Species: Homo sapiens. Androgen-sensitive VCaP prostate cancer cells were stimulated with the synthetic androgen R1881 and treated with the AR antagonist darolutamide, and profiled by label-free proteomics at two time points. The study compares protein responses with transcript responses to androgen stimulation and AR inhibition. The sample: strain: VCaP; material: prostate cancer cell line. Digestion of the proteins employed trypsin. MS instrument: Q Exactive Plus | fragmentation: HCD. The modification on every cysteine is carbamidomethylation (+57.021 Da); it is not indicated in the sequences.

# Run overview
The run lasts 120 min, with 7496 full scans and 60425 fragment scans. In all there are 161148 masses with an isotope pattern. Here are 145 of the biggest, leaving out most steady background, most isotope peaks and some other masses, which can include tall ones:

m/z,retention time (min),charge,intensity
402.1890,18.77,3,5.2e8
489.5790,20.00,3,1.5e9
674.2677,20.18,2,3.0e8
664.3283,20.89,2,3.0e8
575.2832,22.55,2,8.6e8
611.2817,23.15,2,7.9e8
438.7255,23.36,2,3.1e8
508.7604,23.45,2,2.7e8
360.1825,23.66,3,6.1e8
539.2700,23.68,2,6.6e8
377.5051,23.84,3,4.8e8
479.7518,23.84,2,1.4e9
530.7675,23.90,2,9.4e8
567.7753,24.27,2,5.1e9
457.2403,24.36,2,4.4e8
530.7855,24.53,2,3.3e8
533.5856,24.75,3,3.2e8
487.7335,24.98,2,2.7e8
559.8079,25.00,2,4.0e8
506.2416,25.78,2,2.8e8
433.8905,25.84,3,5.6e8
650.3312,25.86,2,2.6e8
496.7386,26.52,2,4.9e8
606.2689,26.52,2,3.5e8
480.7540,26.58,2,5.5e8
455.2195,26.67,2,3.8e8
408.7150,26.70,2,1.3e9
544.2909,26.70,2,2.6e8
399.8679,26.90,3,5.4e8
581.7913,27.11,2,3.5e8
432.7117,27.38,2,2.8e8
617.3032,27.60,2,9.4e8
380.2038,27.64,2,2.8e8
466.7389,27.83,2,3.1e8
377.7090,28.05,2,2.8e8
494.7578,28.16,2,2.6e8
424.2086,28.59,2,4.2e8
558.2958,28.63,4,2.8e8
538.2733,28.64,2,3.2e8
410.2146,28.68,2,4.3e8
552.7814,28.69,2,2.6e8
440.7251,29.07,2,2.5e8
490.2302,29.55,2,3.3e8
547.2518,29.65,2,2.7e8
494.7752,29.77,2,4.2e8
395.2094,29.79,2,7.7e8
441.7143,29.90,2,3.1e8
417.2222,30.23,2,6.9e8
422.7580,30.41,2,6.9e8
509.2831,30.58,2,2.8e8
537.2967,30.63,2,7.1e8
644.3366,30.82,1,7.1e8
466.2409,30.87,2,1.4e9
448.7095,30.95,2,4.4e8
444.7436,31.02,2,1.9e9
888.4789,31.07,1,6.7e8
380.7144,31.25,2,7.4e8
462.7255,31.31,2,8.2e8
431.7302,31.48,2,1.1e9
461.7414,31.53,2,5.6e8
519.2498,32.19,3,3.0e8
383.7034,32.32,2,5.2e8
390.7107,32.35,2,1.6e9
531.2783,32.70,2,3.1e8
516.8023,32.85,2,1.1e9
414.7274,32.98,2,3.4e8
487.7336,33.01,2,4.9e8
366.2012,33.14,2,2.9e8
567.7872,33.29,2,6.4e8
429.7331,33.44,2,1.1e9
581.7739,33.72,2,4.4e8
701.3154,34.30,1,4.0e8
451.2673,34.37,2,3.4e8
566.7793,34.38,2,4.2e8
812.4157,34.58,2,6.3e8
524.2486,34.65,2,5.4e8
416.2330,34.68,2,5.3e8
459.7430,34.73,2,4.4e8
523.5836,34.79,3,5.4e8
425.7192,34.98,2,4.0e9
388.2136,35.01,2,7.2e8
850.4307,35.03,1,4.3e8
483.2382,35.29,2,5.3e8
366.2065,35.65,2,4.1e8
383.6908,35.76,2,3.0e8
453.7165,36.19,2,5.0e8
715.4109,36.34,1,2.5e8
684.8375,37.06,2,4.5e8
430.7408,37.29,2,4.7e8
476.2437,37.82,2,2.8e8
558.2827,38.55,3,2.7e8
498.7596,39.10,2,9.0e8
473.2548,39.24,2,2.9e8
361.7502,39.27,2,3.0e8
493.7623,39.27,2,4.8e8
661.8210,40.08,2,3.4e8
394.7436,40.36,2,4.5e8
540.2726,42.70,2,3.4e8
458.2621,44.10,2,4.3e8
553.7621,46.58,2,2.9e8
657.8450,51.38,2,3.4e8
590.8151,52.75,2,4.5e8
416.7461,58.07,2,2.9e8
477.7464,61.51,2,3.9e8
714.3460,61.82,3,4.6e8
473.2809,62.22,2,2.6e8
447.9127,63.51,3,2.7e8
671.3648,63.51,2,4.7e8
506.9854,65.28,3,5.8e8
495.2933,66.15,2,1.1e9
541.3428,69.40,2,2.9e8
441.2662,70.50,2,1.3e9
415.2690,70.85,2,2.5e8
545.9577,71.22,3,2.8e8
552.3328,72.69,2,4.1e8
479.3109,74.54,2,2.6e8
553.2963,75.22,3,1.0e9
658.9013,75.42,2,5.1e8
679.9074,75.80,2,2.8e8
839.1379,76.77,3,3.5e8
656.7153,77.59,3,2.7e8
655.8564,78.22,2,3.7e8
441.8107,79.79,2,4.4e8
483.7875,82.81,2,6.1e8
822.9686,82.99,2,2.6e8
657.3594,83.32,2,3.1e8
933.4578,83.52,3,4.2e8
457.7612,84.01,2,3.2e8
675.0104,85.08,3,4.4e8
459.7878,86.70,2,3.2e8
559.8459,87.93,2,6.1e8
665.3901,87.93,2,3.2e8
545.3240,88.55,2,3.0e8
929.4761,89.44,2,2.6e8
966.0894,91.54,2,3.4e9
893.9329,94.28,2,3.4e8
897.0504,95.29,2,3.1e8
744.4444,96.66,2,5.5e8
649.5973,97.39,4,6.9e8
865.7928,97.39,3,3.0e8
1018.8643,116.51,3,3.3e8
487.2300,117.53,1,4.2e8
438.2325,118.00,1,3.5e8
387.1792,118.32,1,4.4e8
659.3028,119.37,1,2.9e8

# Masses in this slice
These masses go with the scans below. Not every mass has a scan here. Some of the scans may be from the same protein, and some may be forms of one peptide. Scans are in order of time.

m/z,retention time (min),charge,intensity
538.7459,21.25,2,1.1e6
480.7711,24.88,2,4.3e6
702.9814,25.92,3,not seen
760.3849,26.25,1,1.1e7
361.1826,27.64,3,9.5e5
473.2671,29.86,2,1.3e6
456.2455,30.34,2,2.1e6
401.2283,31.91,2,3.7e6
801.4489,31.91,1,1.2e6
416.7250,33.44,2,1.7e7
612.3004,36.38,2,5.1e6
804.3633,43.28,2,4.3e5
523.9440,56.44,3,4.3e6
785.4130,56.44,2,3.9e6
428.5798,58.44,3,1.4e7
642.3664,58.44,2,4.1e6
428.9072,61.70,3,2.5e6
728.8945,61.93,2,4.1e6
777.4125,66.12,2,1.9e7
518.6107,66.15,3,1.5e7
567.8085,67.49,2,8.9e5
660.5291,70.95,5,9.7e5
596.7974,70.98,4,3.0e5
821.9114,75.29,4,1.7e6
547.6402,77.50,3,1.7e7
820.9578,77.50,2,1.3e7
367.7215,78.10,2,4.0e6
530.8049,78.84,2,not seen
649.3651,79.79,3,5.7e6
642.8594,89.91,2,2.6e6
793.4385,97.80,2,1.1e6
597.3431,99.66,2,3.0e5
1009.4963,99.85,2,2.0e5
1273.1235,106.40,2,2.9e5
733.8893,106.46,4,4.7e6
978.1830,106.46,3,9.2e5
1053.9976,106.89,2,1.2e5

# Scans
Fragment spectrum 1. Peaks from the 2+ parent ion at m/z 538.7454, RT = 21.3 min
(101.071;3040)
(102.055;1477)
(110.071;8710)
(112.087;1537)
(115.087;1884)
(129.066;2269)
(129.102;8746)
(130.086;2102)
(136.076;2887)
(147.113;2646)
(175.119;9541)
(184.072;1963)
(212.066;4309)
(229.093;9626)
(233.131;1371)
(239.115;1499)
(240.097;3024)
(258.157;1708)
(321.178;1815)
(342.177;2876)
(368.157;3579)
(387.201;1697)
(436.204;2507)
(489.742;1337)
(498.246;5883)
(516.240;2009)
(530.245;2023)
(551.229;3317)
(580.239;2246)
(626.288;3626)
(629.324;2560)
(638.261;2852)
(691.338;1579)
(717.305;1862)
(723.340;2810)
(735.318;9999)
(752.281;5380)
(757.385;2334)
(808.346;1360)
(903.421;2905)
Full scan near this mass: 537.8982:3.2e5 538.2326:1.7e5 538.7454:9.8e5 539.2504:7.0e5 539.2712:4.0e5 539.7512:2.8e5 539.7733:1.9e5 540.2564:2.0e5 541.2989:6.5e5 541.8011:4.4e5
Fragment annotation: {"147.11": "y1", "321.18": "y3", "436.20": "y4", "551.23": "y5", "638.26": "y6", "735.32": "y7", "368.16": "y7(2+)", "229.09": "b2", "342.18": "b3", "129.10": "y1-H2O", "130.09": "y1-NH3", "717.31": "y7-H2O", "212.07": "b2-NH3"}
Best hit: NNLPSN(+0.98)DSSK (confidence 99%)
From: Nucleolar transcription factor 1 (UBTF, P17480)

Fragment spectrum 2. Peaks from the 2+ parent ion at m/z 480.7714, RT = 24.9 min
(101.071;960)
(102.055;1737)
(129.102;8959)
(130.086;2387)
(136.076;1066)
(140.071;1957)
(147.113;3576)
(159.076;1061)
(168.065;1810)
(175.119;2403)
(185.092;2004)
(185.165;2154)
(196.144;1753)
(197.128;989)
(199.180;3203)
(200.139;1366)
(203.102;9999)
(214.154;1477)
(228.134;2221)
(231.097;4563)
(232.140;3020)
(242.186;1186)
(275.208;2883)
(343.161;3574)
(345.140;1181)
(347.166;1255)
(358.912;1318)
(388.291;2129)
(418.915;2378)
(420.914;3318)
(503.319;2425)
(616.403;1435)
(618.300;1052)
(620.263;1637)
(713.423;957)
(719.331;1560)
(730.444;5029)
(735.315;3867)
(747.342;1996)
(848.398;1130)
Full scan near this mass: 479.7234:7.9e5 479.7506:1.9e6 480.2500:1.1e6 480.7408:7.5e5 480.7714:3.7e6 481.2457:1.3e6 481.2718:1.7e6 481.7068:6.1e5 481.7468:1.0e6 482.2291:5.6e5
Fragment annotation: {"147.11": "y1", "275.21": "y2", "388.29": "y3", "503.32": "y4", "616.40": "y5", "730.44": "y6", "231.10": "b2", "345.14": "b3", "129.10": "y1-H2O", "130.09": "y1-NH3", "713.42": "y6-NH3", "203.10": "a2", "343.16": "int NID", "102.06": "immonium E"}
Best hit: TENIDIKK (confidence 99%)
From: Geranylgeranyl pyrophosphate synthase (GGPS1, O95749)

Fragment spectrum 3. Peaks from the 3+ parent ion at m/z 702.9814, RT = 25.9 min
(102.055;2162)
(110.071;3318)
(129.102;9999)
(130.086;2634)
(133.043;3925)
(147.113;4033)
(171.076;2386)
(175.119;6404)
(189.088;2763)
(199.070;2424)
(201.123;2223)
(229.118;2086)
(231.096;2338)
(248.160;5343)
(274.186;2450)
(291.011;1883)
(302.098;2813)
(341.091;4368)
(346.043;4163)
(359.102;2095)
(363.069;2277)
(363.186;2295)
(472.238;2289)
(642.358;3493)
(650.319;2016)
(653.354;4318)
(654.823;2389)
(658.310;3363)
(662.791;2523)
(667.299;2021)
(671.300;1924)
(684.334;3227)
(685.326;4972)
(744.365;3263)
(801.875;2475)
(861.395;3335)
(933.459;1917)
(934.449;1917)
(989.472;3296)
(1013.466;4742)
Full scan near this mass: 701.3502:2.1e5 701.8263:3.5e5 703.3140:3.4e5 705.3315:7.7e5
Fragment annotation: {"147.11": "y1", "248.16": "y2", "363.19": "y3", "658.31": "y11(2+)", "801.88": "y14(2+)", "129.10": "y1-H2O", "130.09": "y1-NH3", "199.07": "b2-H2O", "359.10": "b3-H2O", "102.06": "a1", "189.09": "a2", "110.07": "immonium H", "133.04": "immonium C(cam)"}
Best hit: ESCQSTVHQQDETTIDTK (confidence 90%)
From: RB1-inducible coiled-coil protein 1 (RB1CC1, Q8TDY2)

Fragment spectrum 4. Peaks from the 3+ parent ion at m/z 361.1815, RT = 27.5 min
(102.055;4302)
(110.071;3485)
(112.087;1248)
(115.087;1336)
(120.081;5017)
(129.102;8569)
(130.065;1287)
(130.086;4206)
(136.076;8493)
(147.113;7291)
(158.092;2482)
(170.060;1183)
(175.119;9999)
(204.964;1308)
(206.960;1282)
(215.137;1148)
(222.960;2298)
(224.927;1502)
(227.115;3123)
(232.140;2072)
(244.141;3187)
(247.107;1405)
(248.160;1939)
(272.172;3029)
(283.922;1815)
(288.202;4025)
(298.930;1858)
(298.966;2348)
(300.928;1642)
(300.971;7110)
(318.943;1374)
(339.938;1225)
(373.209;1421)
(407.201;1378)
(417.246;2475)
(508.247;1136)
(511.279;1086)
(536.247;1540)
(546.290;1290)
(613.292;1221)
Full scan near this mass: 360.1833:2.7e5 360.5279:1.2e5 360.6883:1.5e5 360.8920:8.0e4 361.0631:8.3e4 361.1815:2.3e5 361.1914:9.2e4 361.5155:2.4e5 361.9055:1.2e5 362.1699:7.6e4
Fragment annotation: {"175.12": "y1", "288.20": "y2", "417.25": "y3", "546.29": "y4", "244.14": "b2", "407.20": "b3", "536.25": "b4", "158.09": "y1-NH3", "227.12": "b2-NH3", "102.06": "immonium E", "112.09": "immonium R-NH3", "136.08": "immonium Y"}
Best hit: SRYEEELR (confidence 99%)
From: Nuclear receptor corepressor 1 (NCOR1, O75376)

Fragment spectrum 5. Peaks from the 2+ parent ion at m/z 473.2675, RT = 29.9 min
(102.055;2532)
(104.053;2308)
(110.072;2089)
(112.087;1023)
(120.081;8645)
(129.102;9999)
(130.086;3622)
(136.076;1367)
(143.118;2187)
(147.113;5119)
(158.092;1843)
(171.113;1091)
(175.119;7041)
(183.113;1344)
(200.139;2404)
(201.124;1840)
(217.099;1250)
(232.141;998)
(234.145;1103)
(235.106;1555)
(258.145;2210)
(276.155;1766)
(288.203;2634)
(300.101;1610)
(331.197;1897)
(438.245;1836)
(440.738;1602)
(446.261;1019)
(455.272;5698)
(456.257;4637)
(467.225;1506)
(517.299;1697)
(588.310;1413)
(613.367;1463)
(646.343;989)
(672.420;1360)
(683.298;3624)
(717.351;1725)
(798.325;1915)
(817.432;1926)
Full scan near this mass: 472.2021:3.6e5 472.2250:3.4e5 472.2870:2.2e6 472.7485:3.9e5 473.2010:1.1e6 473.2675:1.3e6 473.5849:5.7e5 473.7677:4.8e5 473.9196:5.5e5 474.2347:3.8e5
Fragment annotation: {"147.11": "y1", "276.16": "y2", "817.43": "y7", "129.10": "y1-H2O", "130.09": "y1-NH3", "258.15": "y2-H2O", "102.06": "immonium E"}
Best hit: KGIEELEK (confidence 90%)
From: Spastin (SPAST, Q9UBP0)

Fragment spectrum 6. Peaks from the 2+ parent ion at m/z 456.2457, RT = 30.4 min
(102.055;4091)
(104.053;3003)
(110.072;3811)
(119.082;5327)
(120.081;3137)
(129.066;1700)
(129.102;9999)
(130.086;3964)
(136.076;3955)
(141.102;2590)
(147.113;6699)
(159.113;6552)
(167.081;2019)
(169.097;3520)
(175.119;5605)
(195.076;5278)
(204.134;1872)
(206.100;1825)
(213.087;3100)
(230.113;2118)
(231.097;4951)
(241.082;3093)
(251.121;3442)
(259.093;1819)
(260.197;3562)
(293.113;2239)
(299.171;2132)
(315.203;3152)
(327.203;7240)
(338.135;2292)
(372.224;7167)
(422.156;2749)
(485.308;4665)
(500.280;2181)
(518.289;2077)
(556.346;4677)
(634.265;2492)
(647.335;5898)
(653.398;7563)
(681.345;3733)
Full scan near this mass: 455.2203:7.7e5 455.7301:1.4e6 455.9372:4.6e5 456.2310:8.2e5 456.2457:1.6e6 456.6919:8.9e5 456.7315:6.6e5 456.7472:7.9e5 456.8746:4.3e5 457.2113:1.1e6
Fragment annotation: {"147.11": "y1", "315.20": "y3", "372.22": "y4", "485.31": "y5", "556.35": "y6", "653.40": "y7", "327.20": "y7(2+)", "259.09": "b2", "129.10": "y1-H2O", "130.09": "y1-NH3", "241.08": "b2-H2O", "338.14": "b3-H2O", "102.06": "a1", "231.10": "a2"}
Best hit: EEPALGPAK (confidence 99%)
From: Single-minded homolog 2 (SIM2, Q14190)

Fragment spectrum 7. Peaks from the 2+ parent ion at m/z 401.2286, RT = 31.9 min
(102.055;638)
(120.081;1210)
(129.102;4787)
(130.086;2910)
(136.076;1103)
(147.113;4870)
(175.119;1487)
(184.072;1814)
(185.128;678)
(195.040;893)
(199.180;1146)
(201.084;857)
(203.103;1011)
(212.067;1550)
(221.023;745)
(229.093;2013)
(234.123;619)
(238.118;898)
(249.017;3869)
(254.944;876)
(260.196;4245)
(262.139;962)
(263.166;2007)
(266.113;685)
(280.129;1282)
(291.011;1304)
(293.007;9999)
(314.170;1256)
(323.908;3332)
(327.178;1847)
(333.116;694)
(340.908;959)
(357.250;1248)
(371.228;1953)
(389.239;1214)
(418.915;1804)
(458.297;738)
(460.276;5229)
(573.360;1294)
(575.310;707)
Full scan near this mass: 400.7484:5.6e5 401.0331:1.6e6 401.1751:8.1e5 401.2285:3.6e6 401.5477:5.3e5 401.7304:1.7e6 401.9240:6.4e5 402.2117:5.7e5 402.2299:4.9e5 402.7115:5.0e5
Fragment annotation: {"147.11": "y1", "260.20": "y2", "389.24": "y3", "460.28": "y4", "573.36": "y5", "229.09": "b2", "129.10": "y1-H2O", "130.09": "y1-NH3", "371.23": "y3-H2O", "212.07": "b2-NH3", "314.17": "int IAE", "102.06": "immonium E"}
Best hit: NNIAEIK (confidence 99%)
From: Intermembrane lipid transfer protein VPS13C (VPS13C, Q709C8)

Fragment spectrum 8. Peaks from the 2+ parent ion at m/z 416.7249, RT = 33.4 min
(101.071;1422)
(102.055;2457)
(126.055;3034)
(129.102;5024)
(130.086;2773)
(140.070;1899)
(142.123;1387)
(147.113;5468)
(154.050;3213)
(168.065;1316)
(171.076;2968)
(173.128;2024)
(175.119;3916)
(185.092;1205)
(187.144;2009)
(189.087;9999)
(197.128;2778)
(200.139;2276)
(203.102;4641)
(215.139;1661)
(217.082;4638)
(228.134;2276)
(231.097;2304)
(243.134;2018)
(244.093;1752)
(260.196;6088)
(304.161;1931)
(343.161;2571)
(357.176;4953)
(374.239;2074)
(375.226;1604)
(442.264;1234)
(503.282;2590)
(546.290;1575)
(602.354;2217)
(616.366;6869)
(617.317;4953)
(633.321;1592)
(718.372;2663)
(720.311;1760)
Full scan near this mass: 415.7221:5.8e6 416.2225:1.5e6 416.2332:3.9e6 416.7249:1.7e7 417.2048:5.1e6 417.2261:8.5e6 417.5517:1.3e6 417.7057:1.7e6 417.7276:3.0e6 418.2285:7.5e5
Fragment annotation: {"147.11": "y1", "260.20": "y2", "374.24": "y3", "503.28": "y4", "616.37": "y5", "217.08": "b2", "129.10": "y1-H2O", "130.09": "y1-NH3", "189.09": "a2", "357.18": "int LEN", "102.06": "immonium E"}
Best hit: SELENIK (confidence 85%) or TENIDIK (confidence 10%)

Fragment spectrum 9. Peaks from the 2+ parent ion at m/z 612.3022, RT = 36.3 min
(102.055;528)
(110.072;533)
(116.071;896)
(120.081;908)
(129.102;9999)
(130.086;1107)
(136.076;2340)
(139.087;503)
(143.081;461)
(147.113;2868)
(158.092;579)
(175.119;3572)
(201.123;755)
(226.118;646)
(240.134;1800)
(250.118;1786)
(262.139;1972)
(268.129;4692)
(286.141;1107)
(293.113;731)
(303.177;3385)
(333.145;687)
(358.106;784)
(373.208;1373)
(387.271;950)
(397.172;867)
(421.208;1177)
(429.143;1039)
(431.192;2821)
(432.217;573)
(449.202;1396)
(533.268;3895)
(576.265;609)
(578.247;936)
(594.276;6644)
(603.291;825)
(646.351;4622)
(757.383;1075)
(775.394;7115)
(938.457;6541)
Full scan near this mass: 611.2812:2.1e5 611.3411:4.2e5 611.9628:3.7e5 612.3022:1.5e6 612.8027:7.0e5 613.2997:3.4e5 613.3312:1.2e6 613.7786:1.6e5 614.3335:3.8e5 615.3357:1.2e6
Fragment annotation: {"175.12": "y1", "303.18": "y2", "432.22": "y3", "533.27": "y4", "646.35": "y5", "775.39": "y6", "938.46": "y7", "286.14": "b2", "449.20": "b3", "578.25": "b4", "158.09": "y1-NH3", "757.38": "y6-H2O", "268.13": "b2-H2O", "431.19": "b3-H2O", "421.21": "a3", "603.29": "precursor-H2O(2+)", "293.11": "int YE", "102.06": "immonium E", "136.08": "immonium Y"}
Best hit: (+27.99)-EKYEITEQR (confidence 85%)
From: Large ribosomal subunit protein eL6 (RPL6, Q02878)

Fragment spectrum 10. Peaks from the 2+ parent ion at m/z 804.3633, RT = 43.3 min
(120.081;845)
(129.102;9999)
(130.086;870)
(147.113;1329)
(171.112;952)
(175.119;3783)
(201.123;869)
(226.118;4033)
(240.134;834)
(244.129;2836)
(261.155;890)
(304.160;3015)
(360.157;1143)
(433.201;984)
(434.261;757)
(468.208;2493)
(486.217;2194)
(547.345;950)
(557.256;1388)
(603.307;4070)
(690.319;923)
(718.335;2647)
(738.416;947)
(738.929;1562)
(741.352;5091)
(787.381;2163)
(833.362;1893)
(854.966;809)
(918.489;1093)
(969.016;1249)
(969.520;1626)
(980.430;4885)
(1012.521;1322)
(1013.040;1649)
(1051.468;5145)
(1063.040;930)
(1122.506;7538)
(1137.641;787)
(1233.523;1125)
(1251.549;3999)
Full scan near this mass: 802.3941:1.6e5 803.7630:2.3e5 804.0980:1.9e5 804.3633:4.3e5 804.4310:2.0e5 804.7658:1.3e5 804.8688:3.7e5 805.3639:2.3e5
Fragment annotation: {"175.12": "y1", "304.16": "y2", "433.20": "y3", "603.31": "y5", "718.34": "y6", "833.36": "y7", "980.43": "y8", "1051.47": "y9", "1122.51": "y10", "1251.55": "y11", "690.32": "y12(2+)", "486.22": "b4", "557.26": "b5", "1233.52": "y11-H2O", "468.21": "b4-H2O", "171.11": "int AV", "244.13": "int DK", "120.08": "immonium F"}
Best hit: (+42.01)-ADKEAAFDDAVEER (confidence 99%)
From: Histone-binding protein RBBP4 (RBBP4, Q09028)

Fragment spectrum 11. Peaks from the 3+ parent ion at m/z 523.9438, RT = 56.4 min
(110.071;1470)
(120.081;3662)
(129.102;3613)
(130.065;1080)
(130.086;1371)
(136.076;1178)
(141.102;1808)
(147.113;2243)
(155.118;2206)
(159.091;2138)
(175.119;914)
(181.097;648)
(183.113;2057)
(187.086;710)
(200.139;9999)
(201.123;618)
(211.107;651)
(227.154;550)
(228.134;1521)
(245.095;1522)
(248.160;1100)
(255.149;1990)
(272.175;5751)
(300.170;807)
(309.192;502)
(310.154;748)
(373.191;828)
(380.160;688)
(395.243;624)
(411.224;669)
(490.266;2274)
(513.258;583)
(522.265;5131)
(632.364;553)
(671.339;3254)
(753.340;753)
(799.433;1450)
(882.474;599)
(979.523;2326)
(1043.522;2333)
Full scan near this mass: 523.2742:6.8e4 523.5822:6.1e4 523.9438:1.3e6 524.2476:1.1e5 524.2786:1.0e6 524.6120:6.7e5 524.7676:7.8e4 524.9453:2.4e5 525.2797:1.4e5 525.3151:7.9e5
Fragment annotation: {"147.11": "y1", "248.16": "y2", "411.22": "y3", "671.34": "y5", "799.43": "y6", "1043.52": "y8", "522.27": "y8(2+)", "228.13": "b2", "129.10": "y1-H2O", "130.09": "y1-NH3", "882.47": "y7-CH4SO", "979.52": "y8-CH4SO", "490.27": "y8-CH4SO(2+)", "513.26": "y8-H2O(2+)", "211.11": "b2-NH3", "200.14": "a2", "245.10": "int PM(+15.99)", "272.18": "int IW-CO", "300.17": "int IW", "373.19": "int PM(+15.99)K", "136.08": "immonium Y", "159.09": "immonium W"}
Best hit: NIWIPM(+15.99)KPYYTK (confidence 99%)
From: ATP synthase F(0) complex subunit j, mitochondrial (ATP5MJ, P56378)

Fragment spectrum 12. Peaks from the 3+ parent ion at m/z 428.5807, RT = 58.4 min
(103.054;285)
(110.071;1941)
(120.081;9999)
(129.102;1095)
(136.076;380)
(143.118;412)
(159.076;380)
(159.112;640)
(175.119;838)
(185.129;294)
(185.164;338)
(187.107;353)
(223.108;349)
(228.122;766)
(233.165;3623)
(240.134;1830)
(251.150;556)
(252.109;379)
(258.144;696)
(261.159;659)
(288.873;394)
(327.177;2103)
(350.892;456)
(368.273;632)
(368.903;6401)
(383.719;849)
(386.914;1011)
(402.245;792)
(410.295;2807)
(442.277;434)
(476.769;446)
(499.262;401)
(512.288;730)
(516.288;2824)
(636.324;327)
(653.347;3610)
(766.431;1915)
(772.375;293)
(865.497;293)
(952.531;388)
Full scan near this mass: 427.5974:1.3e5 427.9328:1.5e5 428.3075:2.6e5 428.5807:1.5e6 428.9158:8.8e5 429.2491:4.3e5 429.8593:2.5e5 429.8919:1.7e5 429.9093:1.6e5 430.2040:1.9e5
Fragment annotation: {"175.12": "y1", "402.25": "y4", "516.29": "y5", "653.35": "y6", "327.18": "y6(2+)", "766.43": "y7", "383.72": "y7(2+)", "865.50": "y8", "952.53": "y9", "476.77": "y9(2+)", "512.29": "y10(2+)", "261.16": "b2", "499.26": "y5-NH3", "636.32": "y6-NH3", "233.17": "a2", "159.08": "int AS", "159.11": "int SV-CO", "185.13": "int LA", "187.11": "int SV", "240.13": "int ASV-H2O", "251.15": "int LH", "252.11": "int HN", "258.14": "int ASV", "110.07": "immonium H", "120.08": "immonium F"}
Best hit: FLASVLHNGLGR (confidence 99%)
From: Isoform 4 of Large ribosomal subunit protein mL43 (MRPL43, Q8N983-4) (or a close relative)

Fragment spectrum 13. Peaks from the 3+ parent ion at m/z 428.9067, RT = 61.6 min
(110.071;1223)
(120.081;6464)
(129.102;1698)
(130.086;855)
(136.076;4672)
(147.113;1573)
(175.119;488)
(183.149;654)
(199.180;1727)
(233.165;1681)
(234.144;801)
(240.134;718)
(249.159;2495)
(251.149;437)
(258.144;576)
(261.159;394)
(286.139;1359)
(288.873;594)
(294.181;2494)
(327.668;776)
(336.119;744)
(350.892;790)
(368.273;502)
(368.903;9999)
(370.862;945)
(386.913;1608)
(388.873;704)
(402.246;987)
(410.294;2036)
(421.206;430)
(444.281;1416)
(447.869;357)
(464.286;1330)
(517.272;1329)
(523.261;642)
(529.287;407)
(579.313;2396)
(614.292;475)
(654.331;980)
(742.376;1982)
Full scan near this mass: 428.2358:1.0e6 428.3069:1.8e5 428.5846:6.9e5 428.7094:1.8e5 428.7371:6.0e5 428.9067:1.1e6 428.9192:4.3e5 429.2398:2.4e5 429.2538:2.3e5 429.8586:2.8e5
Compared with scan 12, the neutral mass is about 0.98 Da heavier. Recurring here: that scan's b2, y1 and y4. Moved by the same mass, divided by the ion's charge: scan 12's y5 to 517.27, y6 to 654.33, y6(2+) to 327.67.
Fragment annotation: {"175.12": "y1", "402.25": "y4", "517.27": "y5", "654.33": "y6", "327.67": "y6(2+)", "261.16": "b2", "233.17": "a2", "240.13": "int ASV-H2O", "258.14": "int ASV", "286.14": "int N(+0.98)GL", "110.07": "immonium H", "120.08": "immonium F"}
Best hit: FLASVLHN(+0.98)GLGR (confidence 75%)
From: Isoform 4 of Large ribosomal subunit protein mL43 (MRPL43, Q8N983-4) (or a close relative), if the peptide is right

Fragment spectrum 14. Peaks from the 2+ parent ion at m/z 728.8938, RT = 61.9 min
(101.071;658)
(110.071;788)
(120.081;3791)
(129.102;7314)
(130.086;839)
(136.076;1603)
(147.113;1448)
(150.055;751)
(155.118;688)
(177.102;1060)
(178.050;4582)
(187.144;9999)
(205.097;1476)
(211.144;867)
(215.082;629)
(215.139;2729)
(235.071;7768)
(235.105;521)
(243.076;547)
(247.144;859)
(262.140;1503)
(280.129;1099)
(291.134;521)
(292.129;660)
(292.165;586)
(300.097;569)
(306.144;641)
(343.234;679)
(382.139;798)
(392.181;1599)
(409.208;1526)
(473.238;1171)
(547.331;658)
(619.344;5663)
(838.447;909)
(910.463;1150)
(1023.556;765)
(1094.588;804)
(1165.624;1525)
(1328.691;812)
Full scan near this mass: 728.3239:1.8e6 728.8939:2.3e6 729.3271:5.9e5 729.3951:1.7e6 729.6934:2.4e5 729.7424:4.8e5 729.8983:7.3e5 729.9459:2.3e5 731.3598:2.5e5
Fragment annotation: {"147.11": "y1", "262.14": "y2", "409.21": "y3", "619.34": "y5", "910.46": "y7", "1023.56": "y8", "1094.59": "y9", "1165.62": "y10", "1328.69": "y11", "292.17": "b2", "838.45": "b7", "129.10": "y1-H2O", "130.09": "y1-NH3", "392.18": "y3-NH3", "306.14": "int YAA", "473.24": "int PLFD", "101.07": "immonium Q", "120.08": "immonium F", "136.08": "immonium Y"}
Best hit: KYAALYQPLFDK (confidence 99%)
From: Nucleosome assembly protein 1-like 4 (NAP1L4, Q99733)

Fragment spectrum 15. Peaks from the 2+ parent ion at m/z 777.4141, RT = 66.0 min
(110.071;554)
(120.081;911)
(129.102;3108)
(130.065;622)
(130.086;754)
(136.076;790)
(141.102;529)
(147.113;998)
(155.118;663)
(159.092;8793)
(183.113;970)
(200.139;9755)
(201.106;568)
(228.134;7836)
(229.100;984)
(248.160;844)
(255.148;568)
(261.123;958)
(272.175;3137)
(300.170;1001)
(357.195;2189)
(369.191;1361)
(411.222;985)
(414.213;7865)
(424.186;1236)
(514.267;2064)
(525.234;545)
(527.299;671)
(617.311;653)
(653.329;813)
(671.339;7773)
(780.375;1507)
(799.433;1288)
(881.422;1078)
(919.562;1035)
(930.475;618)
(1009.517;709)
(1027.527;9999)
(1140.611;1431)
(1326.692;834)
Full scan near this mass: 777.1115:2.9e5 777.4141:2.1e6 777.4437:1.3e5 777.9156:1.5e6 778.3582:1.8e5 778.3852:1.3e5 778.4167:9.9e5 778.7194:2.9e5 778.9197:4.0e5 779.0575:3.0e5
Compared with scan 11, this peptide measures about 16.00 Da lighter. The peaks in common include that scan's b2, y1, y2, y3, y5 and y6. Moved by the same mass, divided by the ion's charge: that scan's y8 to 1027.53, y8(2+) to 514.27.
Fragment annotation: {"147.11": "y1", "248.16": "y2", "411.22": "y3", "671.34": "y5", "799.43": "y6", "930.48": "y7", "1027.53": "y8", "514.27": "y8(2+)", "1140.61": "y9", "1326.69": "y10", "228.13": "b2", "414.21": "b3", "527.30": "b4", "129.10": "y1-H2O", "130.09": "y1-NH3", "653.33": "y5-H2O", "1009.52": "y8-H2O", "200.14": "a2", "201.11": "int PM-CO", "229.10": "int PM", "261.12": "int PY", "272.18": "int IW-CO", "300.17": "int IW", "357.20": "int PMK", "424.19": "int PYY", "525.23": "int PYYT", "617.31": "int PMKPY", "780.38": "int PMKPYY", "136.08": "immonium Y", "159.09": "immonium W"}
Best hit: NIWIPMKPYYTK (confidence 99%)
From: ATP synthase F(0) complex subunit j, mitochondrial (ATP5MJ, P56378)

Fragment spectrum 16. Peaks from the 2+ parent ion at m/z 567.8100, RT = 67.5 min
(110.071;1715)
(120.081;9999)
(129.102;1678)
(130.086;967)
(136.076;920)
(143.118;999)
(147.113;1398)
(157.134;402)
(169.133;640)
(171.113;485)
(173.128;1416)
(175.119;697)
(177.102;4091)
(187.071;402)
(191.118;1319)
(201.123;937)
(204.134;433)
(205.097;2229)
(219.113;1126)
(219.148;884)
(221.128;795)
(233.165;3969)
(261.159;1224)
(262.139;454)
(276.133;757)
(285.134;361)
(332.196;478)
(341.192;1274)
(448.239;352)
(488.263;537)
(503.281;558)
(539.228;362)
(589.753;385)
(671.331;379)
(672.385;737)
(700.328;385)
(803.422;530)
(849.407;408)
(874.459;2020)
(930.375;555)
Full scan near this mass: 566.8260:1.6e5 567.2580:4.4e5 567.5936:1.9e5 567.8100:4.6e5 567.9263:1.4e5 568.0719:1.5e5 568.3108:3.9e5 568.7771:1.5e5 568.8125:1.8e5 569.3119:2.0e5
Fragment annotation: {"147.11": "y1", "204.13": "y2", "341.19": "y3", "488.26": "y4", "672.39": "y6", "803.42": "y7", "874.46": "y8", "261.16": "b2", "332.20": "b3", "129.10": "y1-H2O", "130.09": "y1-NH3", "233.17": "a2", "285.13": "int FH", "110.07": "immonium H", "120.08": "immonium F"}
Best hit: FIAMALFHGK (confidence 99%)
From: E3 ubiquitin-protein ligase Itchy homolog (ITCH, Q96J02) (or a close relative)
Probably mixed in: GFAFVTFDDHDSVDK/3 at m/z 567.26, with b2 205.10, y2 262.14, b3 276.13, y4 448.24, y6 700.33, y8 930.38

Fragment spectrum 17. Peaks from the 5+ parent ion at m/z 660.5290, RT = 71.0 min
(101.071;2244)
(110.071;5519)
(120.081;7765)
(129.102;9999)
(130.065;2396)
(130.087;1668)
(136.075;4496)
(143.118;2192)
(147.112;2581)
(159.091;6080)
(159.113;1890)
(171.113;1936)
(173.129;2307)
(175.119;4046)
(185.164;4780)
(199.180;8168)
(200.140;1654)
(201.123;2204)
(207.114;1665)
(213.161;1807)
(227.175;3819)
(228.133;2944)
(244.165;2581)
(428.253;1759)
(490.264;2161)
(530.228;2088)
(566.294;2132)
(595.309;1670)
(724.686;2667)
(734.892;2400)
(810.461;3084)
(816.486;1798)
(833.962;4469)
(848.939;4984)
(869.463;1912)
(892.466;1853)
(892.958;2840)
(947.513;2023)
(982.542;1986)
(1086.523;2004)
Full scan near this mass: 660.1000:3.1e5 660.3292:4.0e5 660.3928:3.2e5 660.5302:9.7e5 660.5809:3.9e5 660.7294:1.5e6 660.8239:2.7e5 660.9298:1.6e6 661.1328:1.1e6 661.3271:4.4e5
Fragment annotation: {"175.12": "y1", "810.46": "y7", "947.51": "y8", "734.89": "y13(2+)", "490.26": "y13(3+)", "848.94": "y15(2+)", "566.29": "y15(3+)", "892.47": "y16(2+)", "595.31": "y16(3+)", "1086.52": "y19(2+)", "724.69": "y19(3+)", "227.18": "b2", "428.25": "b4", "199.18": "a2", "143.12": "int AV-CO", "171.11": "int AV", "173.13": "int LS-CO", "201.12": "int LS", "530.23": "int PLM(+15.99)GD", "101.07": "immonium Q", "110.07": "immonium H", "159.09": "immonium W"}
Best hit: LLSNPLM(+15.99)GDAVSDWSPMHEAAIHGHQLSLR (confidence 90%)
From: Ankyrin repeat and SOCS box protein 9 (ASB9, Q96DX5)

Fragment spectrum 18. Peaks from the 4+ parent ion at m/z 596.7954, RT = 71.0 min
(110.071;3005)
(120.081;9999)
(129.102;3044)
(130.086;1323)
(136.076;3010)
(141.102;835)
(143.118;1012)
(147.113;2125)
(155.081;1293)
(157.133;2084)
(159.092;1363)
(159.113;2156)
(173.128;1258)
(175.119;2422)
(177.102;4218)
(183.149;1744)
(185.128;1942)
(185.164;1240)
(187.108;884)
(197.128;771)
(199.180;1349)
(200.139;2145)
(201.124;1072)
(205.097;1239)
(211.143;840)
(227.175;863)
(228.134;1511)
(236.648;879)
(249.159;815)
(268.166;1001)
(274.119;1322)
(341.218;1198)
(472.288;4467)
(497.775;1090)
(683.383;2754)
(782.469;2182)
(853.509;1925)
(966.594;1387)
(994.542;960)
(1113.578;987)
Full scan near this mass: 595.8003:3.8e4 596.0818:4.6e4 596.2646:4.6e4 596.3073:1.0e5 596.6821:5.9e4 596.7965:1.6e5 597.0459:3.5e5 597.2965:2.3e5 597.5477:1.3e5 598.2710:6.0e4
Fragment annotation: {"175.12": "y1", "472.29": "y4", "236.65": "y4(2+)", "683.38": "y6", "1113.58": "y10", "205.10": "b2", "228.13": "y4-NH3(2+)", "274.12": "b3-H2O", "177.10": "a2", "159.11": "int SV-CO", "173.13": "int SL-CO", "187.11": "int SV", "201.12": "int SL", "110.07": "immonium H", "120.08": "immonium F", "136.08": "immonium Y", "159.09": "immonium W"}
Best hit: GFSVIGWYHSHPAFDPNPSLR (confidence 90%)
From: Deubiquitinase MYSM1 (MYSM1, Q5VVJ2)
Probably mixed in: NLIAPIFLHR/2 at m/z 597.36, with b3 341.22, y6 782.47, y7 853.51, y8 966.59

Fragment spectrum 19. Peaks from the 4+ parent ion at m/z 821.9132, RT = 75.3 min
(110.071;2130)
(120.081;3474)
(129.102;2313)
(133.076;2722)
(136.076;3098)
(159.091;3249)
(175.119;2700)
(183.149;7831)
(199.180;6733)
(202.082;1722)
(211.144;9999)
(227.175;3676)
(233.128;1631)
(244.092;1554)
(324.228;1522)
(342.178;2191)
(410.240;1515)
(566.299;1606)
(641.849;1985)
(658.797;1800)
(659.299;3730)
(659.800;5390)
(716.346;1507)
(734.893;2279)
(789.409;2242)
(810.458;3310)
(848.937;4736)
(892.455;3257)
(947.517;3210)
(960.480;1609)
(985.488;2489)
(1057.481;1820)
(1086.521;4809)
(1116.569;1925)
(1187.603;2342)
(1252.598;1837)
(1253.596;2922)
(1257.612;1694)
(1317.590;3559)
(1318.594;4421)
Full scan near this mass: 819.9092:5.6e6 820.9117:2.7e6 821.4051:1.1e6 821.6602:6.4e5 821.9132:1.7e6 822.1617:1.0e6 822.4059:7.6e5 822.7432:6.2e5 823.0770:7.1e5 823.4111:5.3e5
Fragment annotation: {"175.12": "y1", "810.46": "y7", "947.52": "y8", "734.89": "y13(2+)", "848.94": "y15(2+)", "566.30": "y15(3+)", "892.46": "y16(2+)", "985.49": "y17(2+)", "1086.52": "y19(2+)", "1257.61": "y23(2+)", "227.18": "b2", "410.24": "b4-H2O", "199.18": "a2", "244.09": "int GDA", "110.07": "immonium H", "159.09": "immonium W"}
Best hit: LLSNPLMGDAVSDWSPMHEAAIHGHQLSLR isolated at M+2 (confidence 90%)
From: Ankyrin repeat and SOCS box protein 9 (ASB9, Q96DX5)

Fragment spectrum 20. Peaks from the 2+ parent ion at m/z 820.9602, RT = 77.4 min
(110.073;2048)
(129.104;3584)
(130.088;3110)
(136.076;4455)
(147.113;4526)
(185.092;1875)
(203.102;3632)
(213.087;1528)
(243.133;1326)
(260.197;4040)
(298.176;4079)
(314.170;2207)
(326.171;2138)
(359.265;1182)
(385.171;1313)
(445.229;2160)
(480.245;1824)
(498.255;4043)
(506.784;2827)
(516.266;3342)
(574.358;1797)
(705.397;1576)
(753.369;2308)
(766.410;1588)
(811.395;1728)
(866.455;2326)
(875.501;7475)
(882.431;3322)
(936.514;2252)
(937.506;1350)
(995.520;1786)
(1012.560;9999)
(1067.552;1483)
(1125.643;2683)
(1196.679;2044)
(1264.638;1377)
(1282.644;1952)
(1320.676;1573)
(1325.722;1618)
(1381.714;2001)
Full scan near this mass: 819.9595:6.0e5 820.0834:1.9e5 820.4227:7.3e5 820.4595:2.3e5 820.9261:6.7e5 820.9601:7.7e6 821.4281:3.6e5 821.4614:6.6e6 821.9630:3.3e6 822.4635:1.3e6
Fragment annotation: {"147.11": "y1", "260.20": "y2", "359.27": "y3", "574.36": "y5", "705.40": "y6", "875.50": "y8", "1012.56": "y9", "506.78": "y9(2+)", "1125.64": "y10", "1196.68": "y11", "1325.72": "y12", "203.10": "b2", "445.23": "b4", "516.27": "b5", "766.41": "b7", "936.51": "b9", "1067.55": "b10", "1282.64": "b12", "1381.71": "b13", "130.09": "y1-NH3", "185.09": "b2-H2O", "298.18": "b3-H2O", "498.26": "b5-H2O", "1264.64": "b12-H2O", "243.13": "int IE", "314.17": "int IEA", "110.07": "immonium H"}
Best hit: TTIEAIHGLMSQVIK (confidence 99%)
From: COP9 signalosome complex subunit 5 (COPS5, Q92905)

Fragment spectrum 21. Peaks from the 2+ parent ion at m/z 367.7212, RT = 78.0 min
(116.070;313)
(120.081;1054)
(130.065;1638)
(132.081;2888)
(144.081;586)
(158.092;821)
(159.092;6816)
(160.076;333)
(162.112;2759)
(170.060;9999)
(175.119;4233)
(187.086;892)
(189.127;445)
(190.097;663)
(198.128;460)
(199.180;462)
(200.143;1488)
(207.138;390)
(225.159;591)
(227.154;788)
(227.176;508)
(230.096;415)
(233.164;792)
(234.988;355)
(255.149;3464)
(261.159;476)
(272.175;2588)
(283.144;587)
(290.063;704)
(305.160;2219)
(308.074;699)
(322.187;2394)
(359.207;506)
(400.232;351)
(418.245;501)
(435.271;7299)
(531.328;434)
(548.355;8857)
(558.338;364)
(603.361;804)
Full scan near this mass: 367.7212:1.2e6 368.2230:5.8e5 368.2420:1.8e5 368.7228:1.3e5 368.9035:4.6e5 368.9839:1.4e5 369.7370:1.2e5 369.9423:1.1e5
Fragment annotation: none made
Best hit: not identified

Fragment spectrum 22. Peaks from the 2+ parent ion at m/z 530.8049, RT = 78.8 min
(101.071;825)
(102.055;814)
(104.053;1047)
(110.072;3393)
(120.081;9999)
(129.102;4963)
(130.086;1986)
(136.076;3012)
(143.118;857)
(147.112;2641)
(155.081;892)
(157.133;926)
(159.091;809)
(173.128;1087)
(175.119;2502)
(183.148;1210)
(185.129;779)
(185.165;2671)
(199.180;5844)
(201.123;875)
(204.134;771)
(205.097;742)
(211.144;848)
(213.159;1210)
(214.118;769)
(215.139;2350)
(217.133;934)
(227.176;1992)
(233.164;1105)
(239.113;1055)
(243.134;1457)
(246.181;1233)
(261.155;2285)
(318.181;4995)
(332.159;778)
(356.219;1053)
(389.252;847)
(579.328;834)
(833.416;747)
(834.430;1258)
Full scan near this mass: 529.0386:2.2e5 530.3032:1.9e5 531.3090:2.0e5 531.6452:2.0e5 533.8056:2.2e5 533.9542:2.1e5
Fragment annotation: {"147.11": "y1", "261.16": "y2", "834.43": "y6", "227.18": "b2", "356.22": "b3", "129.10": "y1-H2O", "130.09": "y1-NH3", "199.18": "a2", "102.06": "immonium E", "159.09": "immonium W"}
Best hit: LLELLW(+31.99)NK (confidence 85%)
From: COP9 signalosome complex subunit 5 (COPS5, Q92905)

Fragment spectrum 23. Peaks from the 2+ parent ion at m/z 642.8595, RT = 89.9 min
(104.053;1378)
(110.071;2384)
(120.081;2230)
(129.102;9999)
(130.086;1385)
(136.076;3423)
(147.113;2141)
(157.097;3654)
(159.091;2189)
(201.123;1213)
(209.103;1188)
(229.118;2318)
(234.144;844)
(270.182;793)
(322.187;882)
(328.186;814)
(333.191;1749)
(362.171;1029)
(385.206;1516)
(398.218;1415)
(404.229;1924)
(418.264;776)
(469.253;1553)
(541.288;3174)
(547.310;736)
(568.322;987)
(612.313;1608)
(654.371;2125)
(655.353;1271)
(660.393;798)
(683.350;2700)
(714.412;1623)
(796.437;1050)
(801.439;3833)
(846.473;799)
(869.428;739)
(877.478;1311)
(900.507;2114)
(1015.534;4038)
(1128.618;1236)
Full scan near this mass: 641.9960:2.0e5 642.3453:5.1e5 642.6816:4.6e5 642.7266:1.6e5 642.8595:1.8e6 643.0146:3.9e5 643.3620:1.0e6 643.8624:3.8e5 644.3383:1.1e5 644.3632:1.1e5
Fragment annotation: {"147.11": "y1", "333.19": "y2", "404.23": "y3", "541.29": "y4", "654.37": "y5", "801.44": "y6", "900.51": "y7", "1015.53": "y8", "1128.62": "y9", "157.10": "b2", "270.18": "b3", "385.21": "b4", "130.09": "y1-NH3", "129.10": "a2", "201.12": "int ID-CO", "209.10": "int HA", "229.12": "int ID", "322.19": "int LHA", "328.19": "int VID", "362.17": "int DVF", "398.22": "int FLH", "469.25": "int FLHA", "110.07": "immonium H", "120.08": "immonium F", "159.09": "immonium W"}
Best hit: GVIDVFLHAWK (confidence 99%)
From: Endoplasmic reticulum mannosyl-oligosaccharide 1,2-alpha-mannosidase (MAN1B1, Q9UKM7)

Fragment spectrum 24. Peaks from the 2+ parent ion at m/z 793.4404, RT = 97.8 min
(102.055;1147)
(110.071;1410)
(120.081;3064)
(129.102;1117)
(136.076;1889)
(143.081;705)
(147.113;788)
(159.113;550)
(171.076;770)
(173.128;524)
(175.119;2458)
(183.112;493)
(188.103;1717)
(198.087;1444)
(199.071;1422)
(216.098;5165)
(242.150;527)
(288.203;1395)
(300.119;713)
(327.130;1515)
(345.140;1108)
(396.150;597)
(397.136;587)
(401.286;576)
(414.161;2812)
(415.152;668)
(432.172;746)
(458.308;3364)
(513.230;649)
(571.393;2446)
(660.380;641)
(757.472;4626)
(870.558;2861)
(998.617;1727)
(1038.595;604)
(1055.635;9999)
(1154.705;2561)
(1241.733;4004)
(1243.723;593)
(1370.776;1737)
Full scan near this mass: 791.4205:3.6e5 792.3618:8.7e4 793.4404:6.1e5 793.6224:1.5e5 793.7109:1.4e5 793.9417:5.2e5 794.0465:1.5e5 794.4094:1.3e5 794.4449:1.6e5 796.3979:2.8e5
Fragment annotation: {"175.12": "y1", "288.20": "y2", "401.29": "y3", "458.31": "y4", "571.39": "y5", "757.47": "y6", "870.56": "y7", "998.62": "y8", "1055.64": "y9", "1154.71": "y10", "1241.73": "y11", "1370.78": "y12", "216.10": "b2", "345.14": "b3", "432.17": "b4", "198.09": "b2-H2O", "199.07": "b2-NH3", "327.13": "b3-H2O", "414.16": "b4-H2O", "513.23": "b5-H2O", "188.10": "a2", "242.15": "int QL", "102.06": "immonium E"}
Best hit: NTESVGQLWLGLLR (confidence 99%)
From: Terminal uridylyltransferase 7 (TUT7, Q5VYS8)

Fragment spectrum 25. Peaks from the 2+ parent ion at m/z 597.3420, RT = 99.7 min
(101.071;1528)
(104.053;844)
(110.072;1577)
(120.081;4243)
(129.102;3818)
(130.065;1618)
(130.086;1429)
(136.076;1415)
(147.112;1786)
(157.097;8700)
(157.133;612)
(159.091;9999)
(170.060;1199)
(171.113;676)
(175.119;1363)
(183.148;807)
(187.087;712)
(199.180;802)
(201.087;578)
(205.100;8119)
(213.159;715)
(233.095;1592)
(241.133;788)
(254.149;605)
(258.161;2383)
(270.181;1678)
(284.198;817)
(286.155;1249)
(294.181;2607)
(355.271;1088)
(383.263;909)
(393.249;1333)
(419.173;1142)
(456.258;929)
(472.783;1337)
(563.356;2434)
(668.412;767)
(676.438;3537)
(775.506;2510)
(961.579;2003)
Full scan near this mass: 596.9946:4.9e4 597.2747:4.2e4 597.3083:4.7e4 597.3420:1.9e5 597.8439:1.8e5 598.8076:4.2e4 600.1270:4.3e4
Fragment annotation: {"147.11": "y1", "294.18": "y2", "393.25": "y3", "563.36": "y5", "676.44": "y6", "775.51": "y7", "961.58": "y8", "233.10": "b2", "419.17": "b3", "129.10": "y1-H2O", "130.09": "y1-NH3", "472.78": "y8-NH3(2+)", "205.10": "a2", "171.11": "int IG", "213.16": "int VI", "258.16": "int WV-CO", "270.18": "int VIG", "284.20": "int IGL", "286.16": "int WV", "383.26": "int VIGL", "456.26": "int WVIG", "104.05": "immonium M", "120.08": "immonium F", "159.09": "immonium W"}
Best hit: TMWVIGLVFK (confidence 99%)
From: Poly(A) polymerase alpha (PAPOLA, P51003)

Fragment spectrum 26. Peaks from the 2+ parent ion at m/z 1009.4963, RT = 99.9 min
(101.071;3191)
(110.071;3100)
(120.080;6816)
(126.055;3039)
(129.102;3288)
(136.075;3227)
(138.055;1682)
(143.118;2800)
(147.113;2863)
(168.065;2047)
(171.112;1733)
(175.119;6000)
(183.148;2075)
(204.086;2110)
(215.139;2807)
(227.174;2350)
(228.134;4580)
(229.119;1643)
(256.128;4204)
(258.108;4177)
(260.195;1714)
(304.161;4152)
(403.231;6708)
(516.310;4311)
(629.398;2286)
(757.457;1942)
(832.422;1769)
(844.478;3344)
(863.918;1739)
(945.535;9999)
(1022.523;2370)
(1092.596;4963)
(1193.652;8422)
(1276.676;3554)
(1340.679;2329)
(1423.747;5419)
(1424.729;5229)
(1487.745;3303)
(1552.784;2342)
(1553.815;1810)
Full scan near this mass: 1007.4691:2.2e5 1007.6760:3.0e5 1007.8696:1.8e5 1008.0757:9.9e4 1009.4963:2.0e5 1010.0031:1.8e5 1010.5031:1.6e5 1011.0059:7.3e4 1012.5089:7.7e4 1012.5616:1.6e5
Fragment annotation: {"175.12": "y1", "304.16": "y2", "403.23": "y3", "516.31": "y4", "629.40": "y5", "757.46": "y6", "844.48": "y7", "945.54": "y8", "1092.60": "y9", "1193.65": "y10", "1340.68": "y11", "1487.75": "y12", "1423.75": "y12-CH4SO", "863.92": "y14-H2O(2+)", "256.13": "b3-H2O", "227.17": "int LI", "228.13": "int VQ", "229.12": "int VE", "258.11": "int QE", "101.07": "immonium Q", "120.08": "immonium F"}
Best hit: SSVQEFM(+15.99)TFTSQLIVER (confidence 99%)
From: Synaptobrevin homolog YKT6 (YKT6, O15498)

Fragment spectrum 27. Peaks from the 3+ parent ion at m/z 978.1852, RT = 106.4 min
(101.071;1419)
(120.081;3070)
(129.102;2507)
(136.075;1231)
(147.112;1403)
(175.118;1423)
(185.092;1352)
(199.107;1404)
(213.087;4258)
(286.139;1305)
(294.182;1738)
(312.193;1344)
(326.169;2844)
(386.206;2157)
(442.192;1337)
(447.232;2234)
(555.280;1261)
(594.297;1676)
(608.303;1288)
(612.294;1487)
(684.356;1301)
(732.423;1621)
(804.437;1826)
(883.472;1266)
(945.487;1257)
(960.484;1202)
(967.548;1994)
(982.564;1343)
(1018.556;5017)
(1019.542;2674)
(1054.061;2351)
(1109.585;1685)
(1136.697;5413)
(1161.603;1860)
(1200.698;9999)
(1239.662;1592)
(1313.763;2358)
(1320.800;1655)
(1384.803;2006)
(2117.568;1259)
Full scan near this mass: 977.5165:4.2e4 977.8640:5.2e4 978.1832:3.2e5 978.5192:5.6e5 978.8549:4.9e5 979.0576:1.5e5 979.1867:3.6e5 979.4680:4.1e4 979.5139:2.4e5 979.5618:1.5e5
Fragment annotation: {"147.11": "y1", "732.42": "y7", "982.56": "y9", "1239.66": "y11", "1018.56": "y19(2+)", "1054.06": "y20(2+)", "1161.60": "y22(2+)", "286.14": "b3", "129.10": "y1-H2O", "1109.59": "y21-NH3(2+)", "326.17": "int DIP", "612.29": "int PDLSQA", "101.07": "immonium Q"}
Best hit: GDIPDLSQAPSSLLDALEQHLASLEGKK (confidence 90%)
From: Phosphatidylinositol-binding clathrin assembly protein (PICALM, Q13492)

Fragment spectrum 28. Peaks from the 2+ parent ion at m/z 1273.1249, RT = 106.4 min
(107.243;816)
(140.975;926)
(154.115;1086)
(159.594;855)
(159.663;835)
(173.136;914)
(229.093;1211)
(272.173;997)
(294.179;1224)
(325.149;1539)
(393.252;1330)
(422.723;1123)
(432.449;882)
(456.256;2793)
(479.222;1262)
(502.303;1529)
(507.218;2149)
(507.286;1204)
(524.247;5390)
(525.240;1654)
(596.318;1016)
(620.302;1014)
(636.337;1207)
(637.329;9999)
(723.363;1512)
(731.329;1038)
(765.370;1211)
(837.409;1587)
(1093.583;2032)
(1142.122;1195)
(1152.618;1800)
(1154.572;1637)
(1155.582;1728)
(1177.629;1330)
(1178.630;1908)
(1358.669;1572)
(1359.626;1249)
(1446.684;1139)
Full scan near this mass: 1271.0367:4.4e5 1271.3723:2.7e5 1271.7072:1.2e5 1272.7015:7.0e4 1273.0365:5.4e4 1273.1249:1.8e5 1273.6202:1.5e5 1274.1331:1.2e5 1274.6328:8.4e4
Fragment annotation: {"294.18": "y2", "393.25": "y3", "507.29": "y4", "636.34": "y5", "723.36": "y6", "837.41": "y7", "1154.57": "y10", "1358.67": "y12", "524.25": "b5", "637.33": "b6", "507.22": "b5-NH3", "620.30": "b6-NH3", "229.09": "int NN", "1155.58": "y10 iso1"}
Best hit: (-17.03)-QALNNLQSTFSGFGFINSENVFK (confidence 90%)
From: Replication factor C subunit 2 (RFC2, P35250)

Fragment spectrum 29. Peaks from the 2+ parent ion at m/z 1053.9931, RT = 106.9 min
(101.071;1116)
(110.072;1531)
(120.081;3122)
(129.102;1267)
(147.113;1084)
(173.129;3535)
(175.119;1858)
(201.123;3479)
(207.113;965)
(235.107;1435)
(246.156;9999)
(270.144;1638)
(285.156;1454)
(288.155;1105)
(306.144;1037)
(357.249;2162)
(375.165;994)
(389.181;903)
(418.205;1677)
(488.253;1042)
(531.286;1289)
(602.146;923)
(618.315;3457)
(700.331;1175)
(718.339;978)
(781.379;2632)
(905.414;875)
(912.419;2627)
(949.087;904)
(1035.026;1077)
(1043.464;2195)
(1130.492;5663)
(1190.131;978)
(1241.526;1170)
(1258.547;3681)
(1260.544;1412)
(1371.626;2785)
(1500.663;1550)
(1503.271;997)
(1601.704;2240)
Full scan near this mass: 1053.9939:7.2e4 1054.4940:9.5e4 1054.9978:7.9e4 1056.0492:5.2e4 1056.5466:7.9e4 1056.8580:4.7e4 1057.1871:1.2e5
Fragment annotation: {"175.12": "y1", "246.16": "y2", "418.21": "y4", "531.29": "y5", "618.32": "y6", "781.38": "y7", "912.42": "y8", "1043.46": "y9", "1130.49": "y10", "1258.55": "y11", "1371.63": "y12", "1500.66": "y13", "1601.70": "y14", "201.12": "b2", "288.16": "b3", "1241.53": "y11-NH3", "270.14": "b3-H2O", "488.25": "b5-H2O", "718.34": "b7-H2O", "173.13": "a2", "207.11": "int SF-CO", "235.11": "int SF", "306.14": "int SFA", "101.07": "immonium Q", "120.08": "immonium F"}
Best hit: SISFATELQSMMYSLGDAR (confidence 99%)
From: Transcription initiation protein SPT3 homolog (SUPT3H, O75486)

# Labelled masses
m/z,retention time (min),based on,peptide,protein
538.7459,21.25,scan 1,NNLPSN(+0.98)DSSK,UBTF
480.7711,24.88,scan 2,TENIDIKK,GGPS1
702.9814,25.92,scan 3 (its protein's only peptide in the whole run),ESCQSTVHQQDETTIDTK,RB1CC1 (rests on one peptide)
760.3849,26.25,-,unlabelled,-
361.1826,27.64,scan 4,SRYEEELR,NCOR1
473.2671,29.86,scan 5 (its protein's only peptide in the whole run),KGIEELEK,SPAST (rests on one peptide)
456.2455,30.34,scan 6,EEPALGPAK,SIM2
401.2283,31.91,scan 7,NNIAEIK,VPS13C
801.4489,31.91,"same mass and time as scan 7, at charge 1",NNIAEIK,VPS13C
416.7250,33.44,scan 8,SELENIK,-
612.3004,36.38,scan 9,(+27.99)-EKYEITEQR,RPL6
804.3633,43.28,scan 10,(+42.01)-ADKEAAFDDAVEER,RBBP4
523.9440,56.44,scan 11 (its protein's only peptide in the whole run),NIWIPM(+15.99)KPYYTK,ATP5MJ (rests on one peptide)
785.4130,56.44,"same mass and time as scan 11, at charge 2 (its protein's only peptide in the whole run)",NIWIPM(+15.99)KPYYTK,ATP5MJ (rests on one peptide)
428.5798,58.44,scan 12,FLASVLHNGLGR,MRPL43 (or a close relative)
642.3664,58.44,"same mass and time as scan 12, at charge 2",FLASVLHNGLGR,MRPL43 (or a close relative)
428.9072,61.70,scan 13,FLASVLHN(+0.98)GLGR (uncertain),"MRPL43 (or a close relative), if the peptide is right"
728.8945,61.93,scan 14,KYAALYQPLFDK,NAP1L4
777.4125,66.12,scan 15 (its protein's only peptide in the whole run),NIWIPMKPYYTK,ATP5MJ (rests on one peptide)
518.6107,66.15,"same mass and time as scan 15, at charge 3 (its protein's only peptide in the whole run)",NIWIPMKPYYTK,ATP5MJ (rests on one peptide)
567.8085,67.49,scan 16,FIAMALFHGK,ITCH (or a close relative)
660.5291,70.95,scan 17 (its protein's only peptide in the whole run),LLSNPLM(+15.99)GDAVSDWSPMHEAAIHGHQLSLR,ASB9 (rests on one peptide)
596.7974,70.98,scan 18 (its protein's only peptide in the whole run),GFSVIGWYHSHPAFDPNPSLR,MYSM1 (rests on one peptide)
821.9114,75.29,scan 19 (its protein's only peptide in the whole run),LLSNPLMGDAVSDWSPMHEAAIHGHQLSLR isolated at M+2,ASB9 (rests on one peptide)
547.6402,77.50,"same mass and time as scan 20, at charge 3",TTIEAIHGLMSQVIK,COPS5
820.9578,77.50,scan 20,TTIEAIHGLMSQVIK,COPS5
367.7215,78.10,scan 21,unlabelled,-
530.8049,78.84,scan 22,LLELLW(+31.99)NK,COPS5
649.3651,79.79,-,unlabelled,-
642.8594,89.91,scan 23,GVIDVFLHAWK,MAN1B1
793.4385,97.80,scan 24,NTESVGQLWLGLLR,TUT7
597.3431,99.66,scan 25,TMWVIGLVFK,PAPOLA
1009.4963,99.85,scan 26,SSVQEFM(+15.99)TFTSQLIVER,YKT6
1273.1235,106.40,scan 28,(-17.03)-QALNNLQSTFSGFGFINSENVFK,RFC2
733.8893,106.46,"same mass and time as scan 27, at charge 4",GDIPDLSQAPSSLLDALEQHLASLEGKK,PICALM
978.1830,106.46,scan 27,GDIPDLSQAPSSLLDALEQHLASLEGKK,PICALM
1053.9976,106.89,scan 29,SISFATELQSMMYSLGDAR,SUPT3H

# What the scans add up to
- Scans 20 and 22: 2 peptides of COP9 signalosome complex subunit 5 (COPS5, Q92905). These scans cover residues 237-244 and 310-324 of its 334 residues.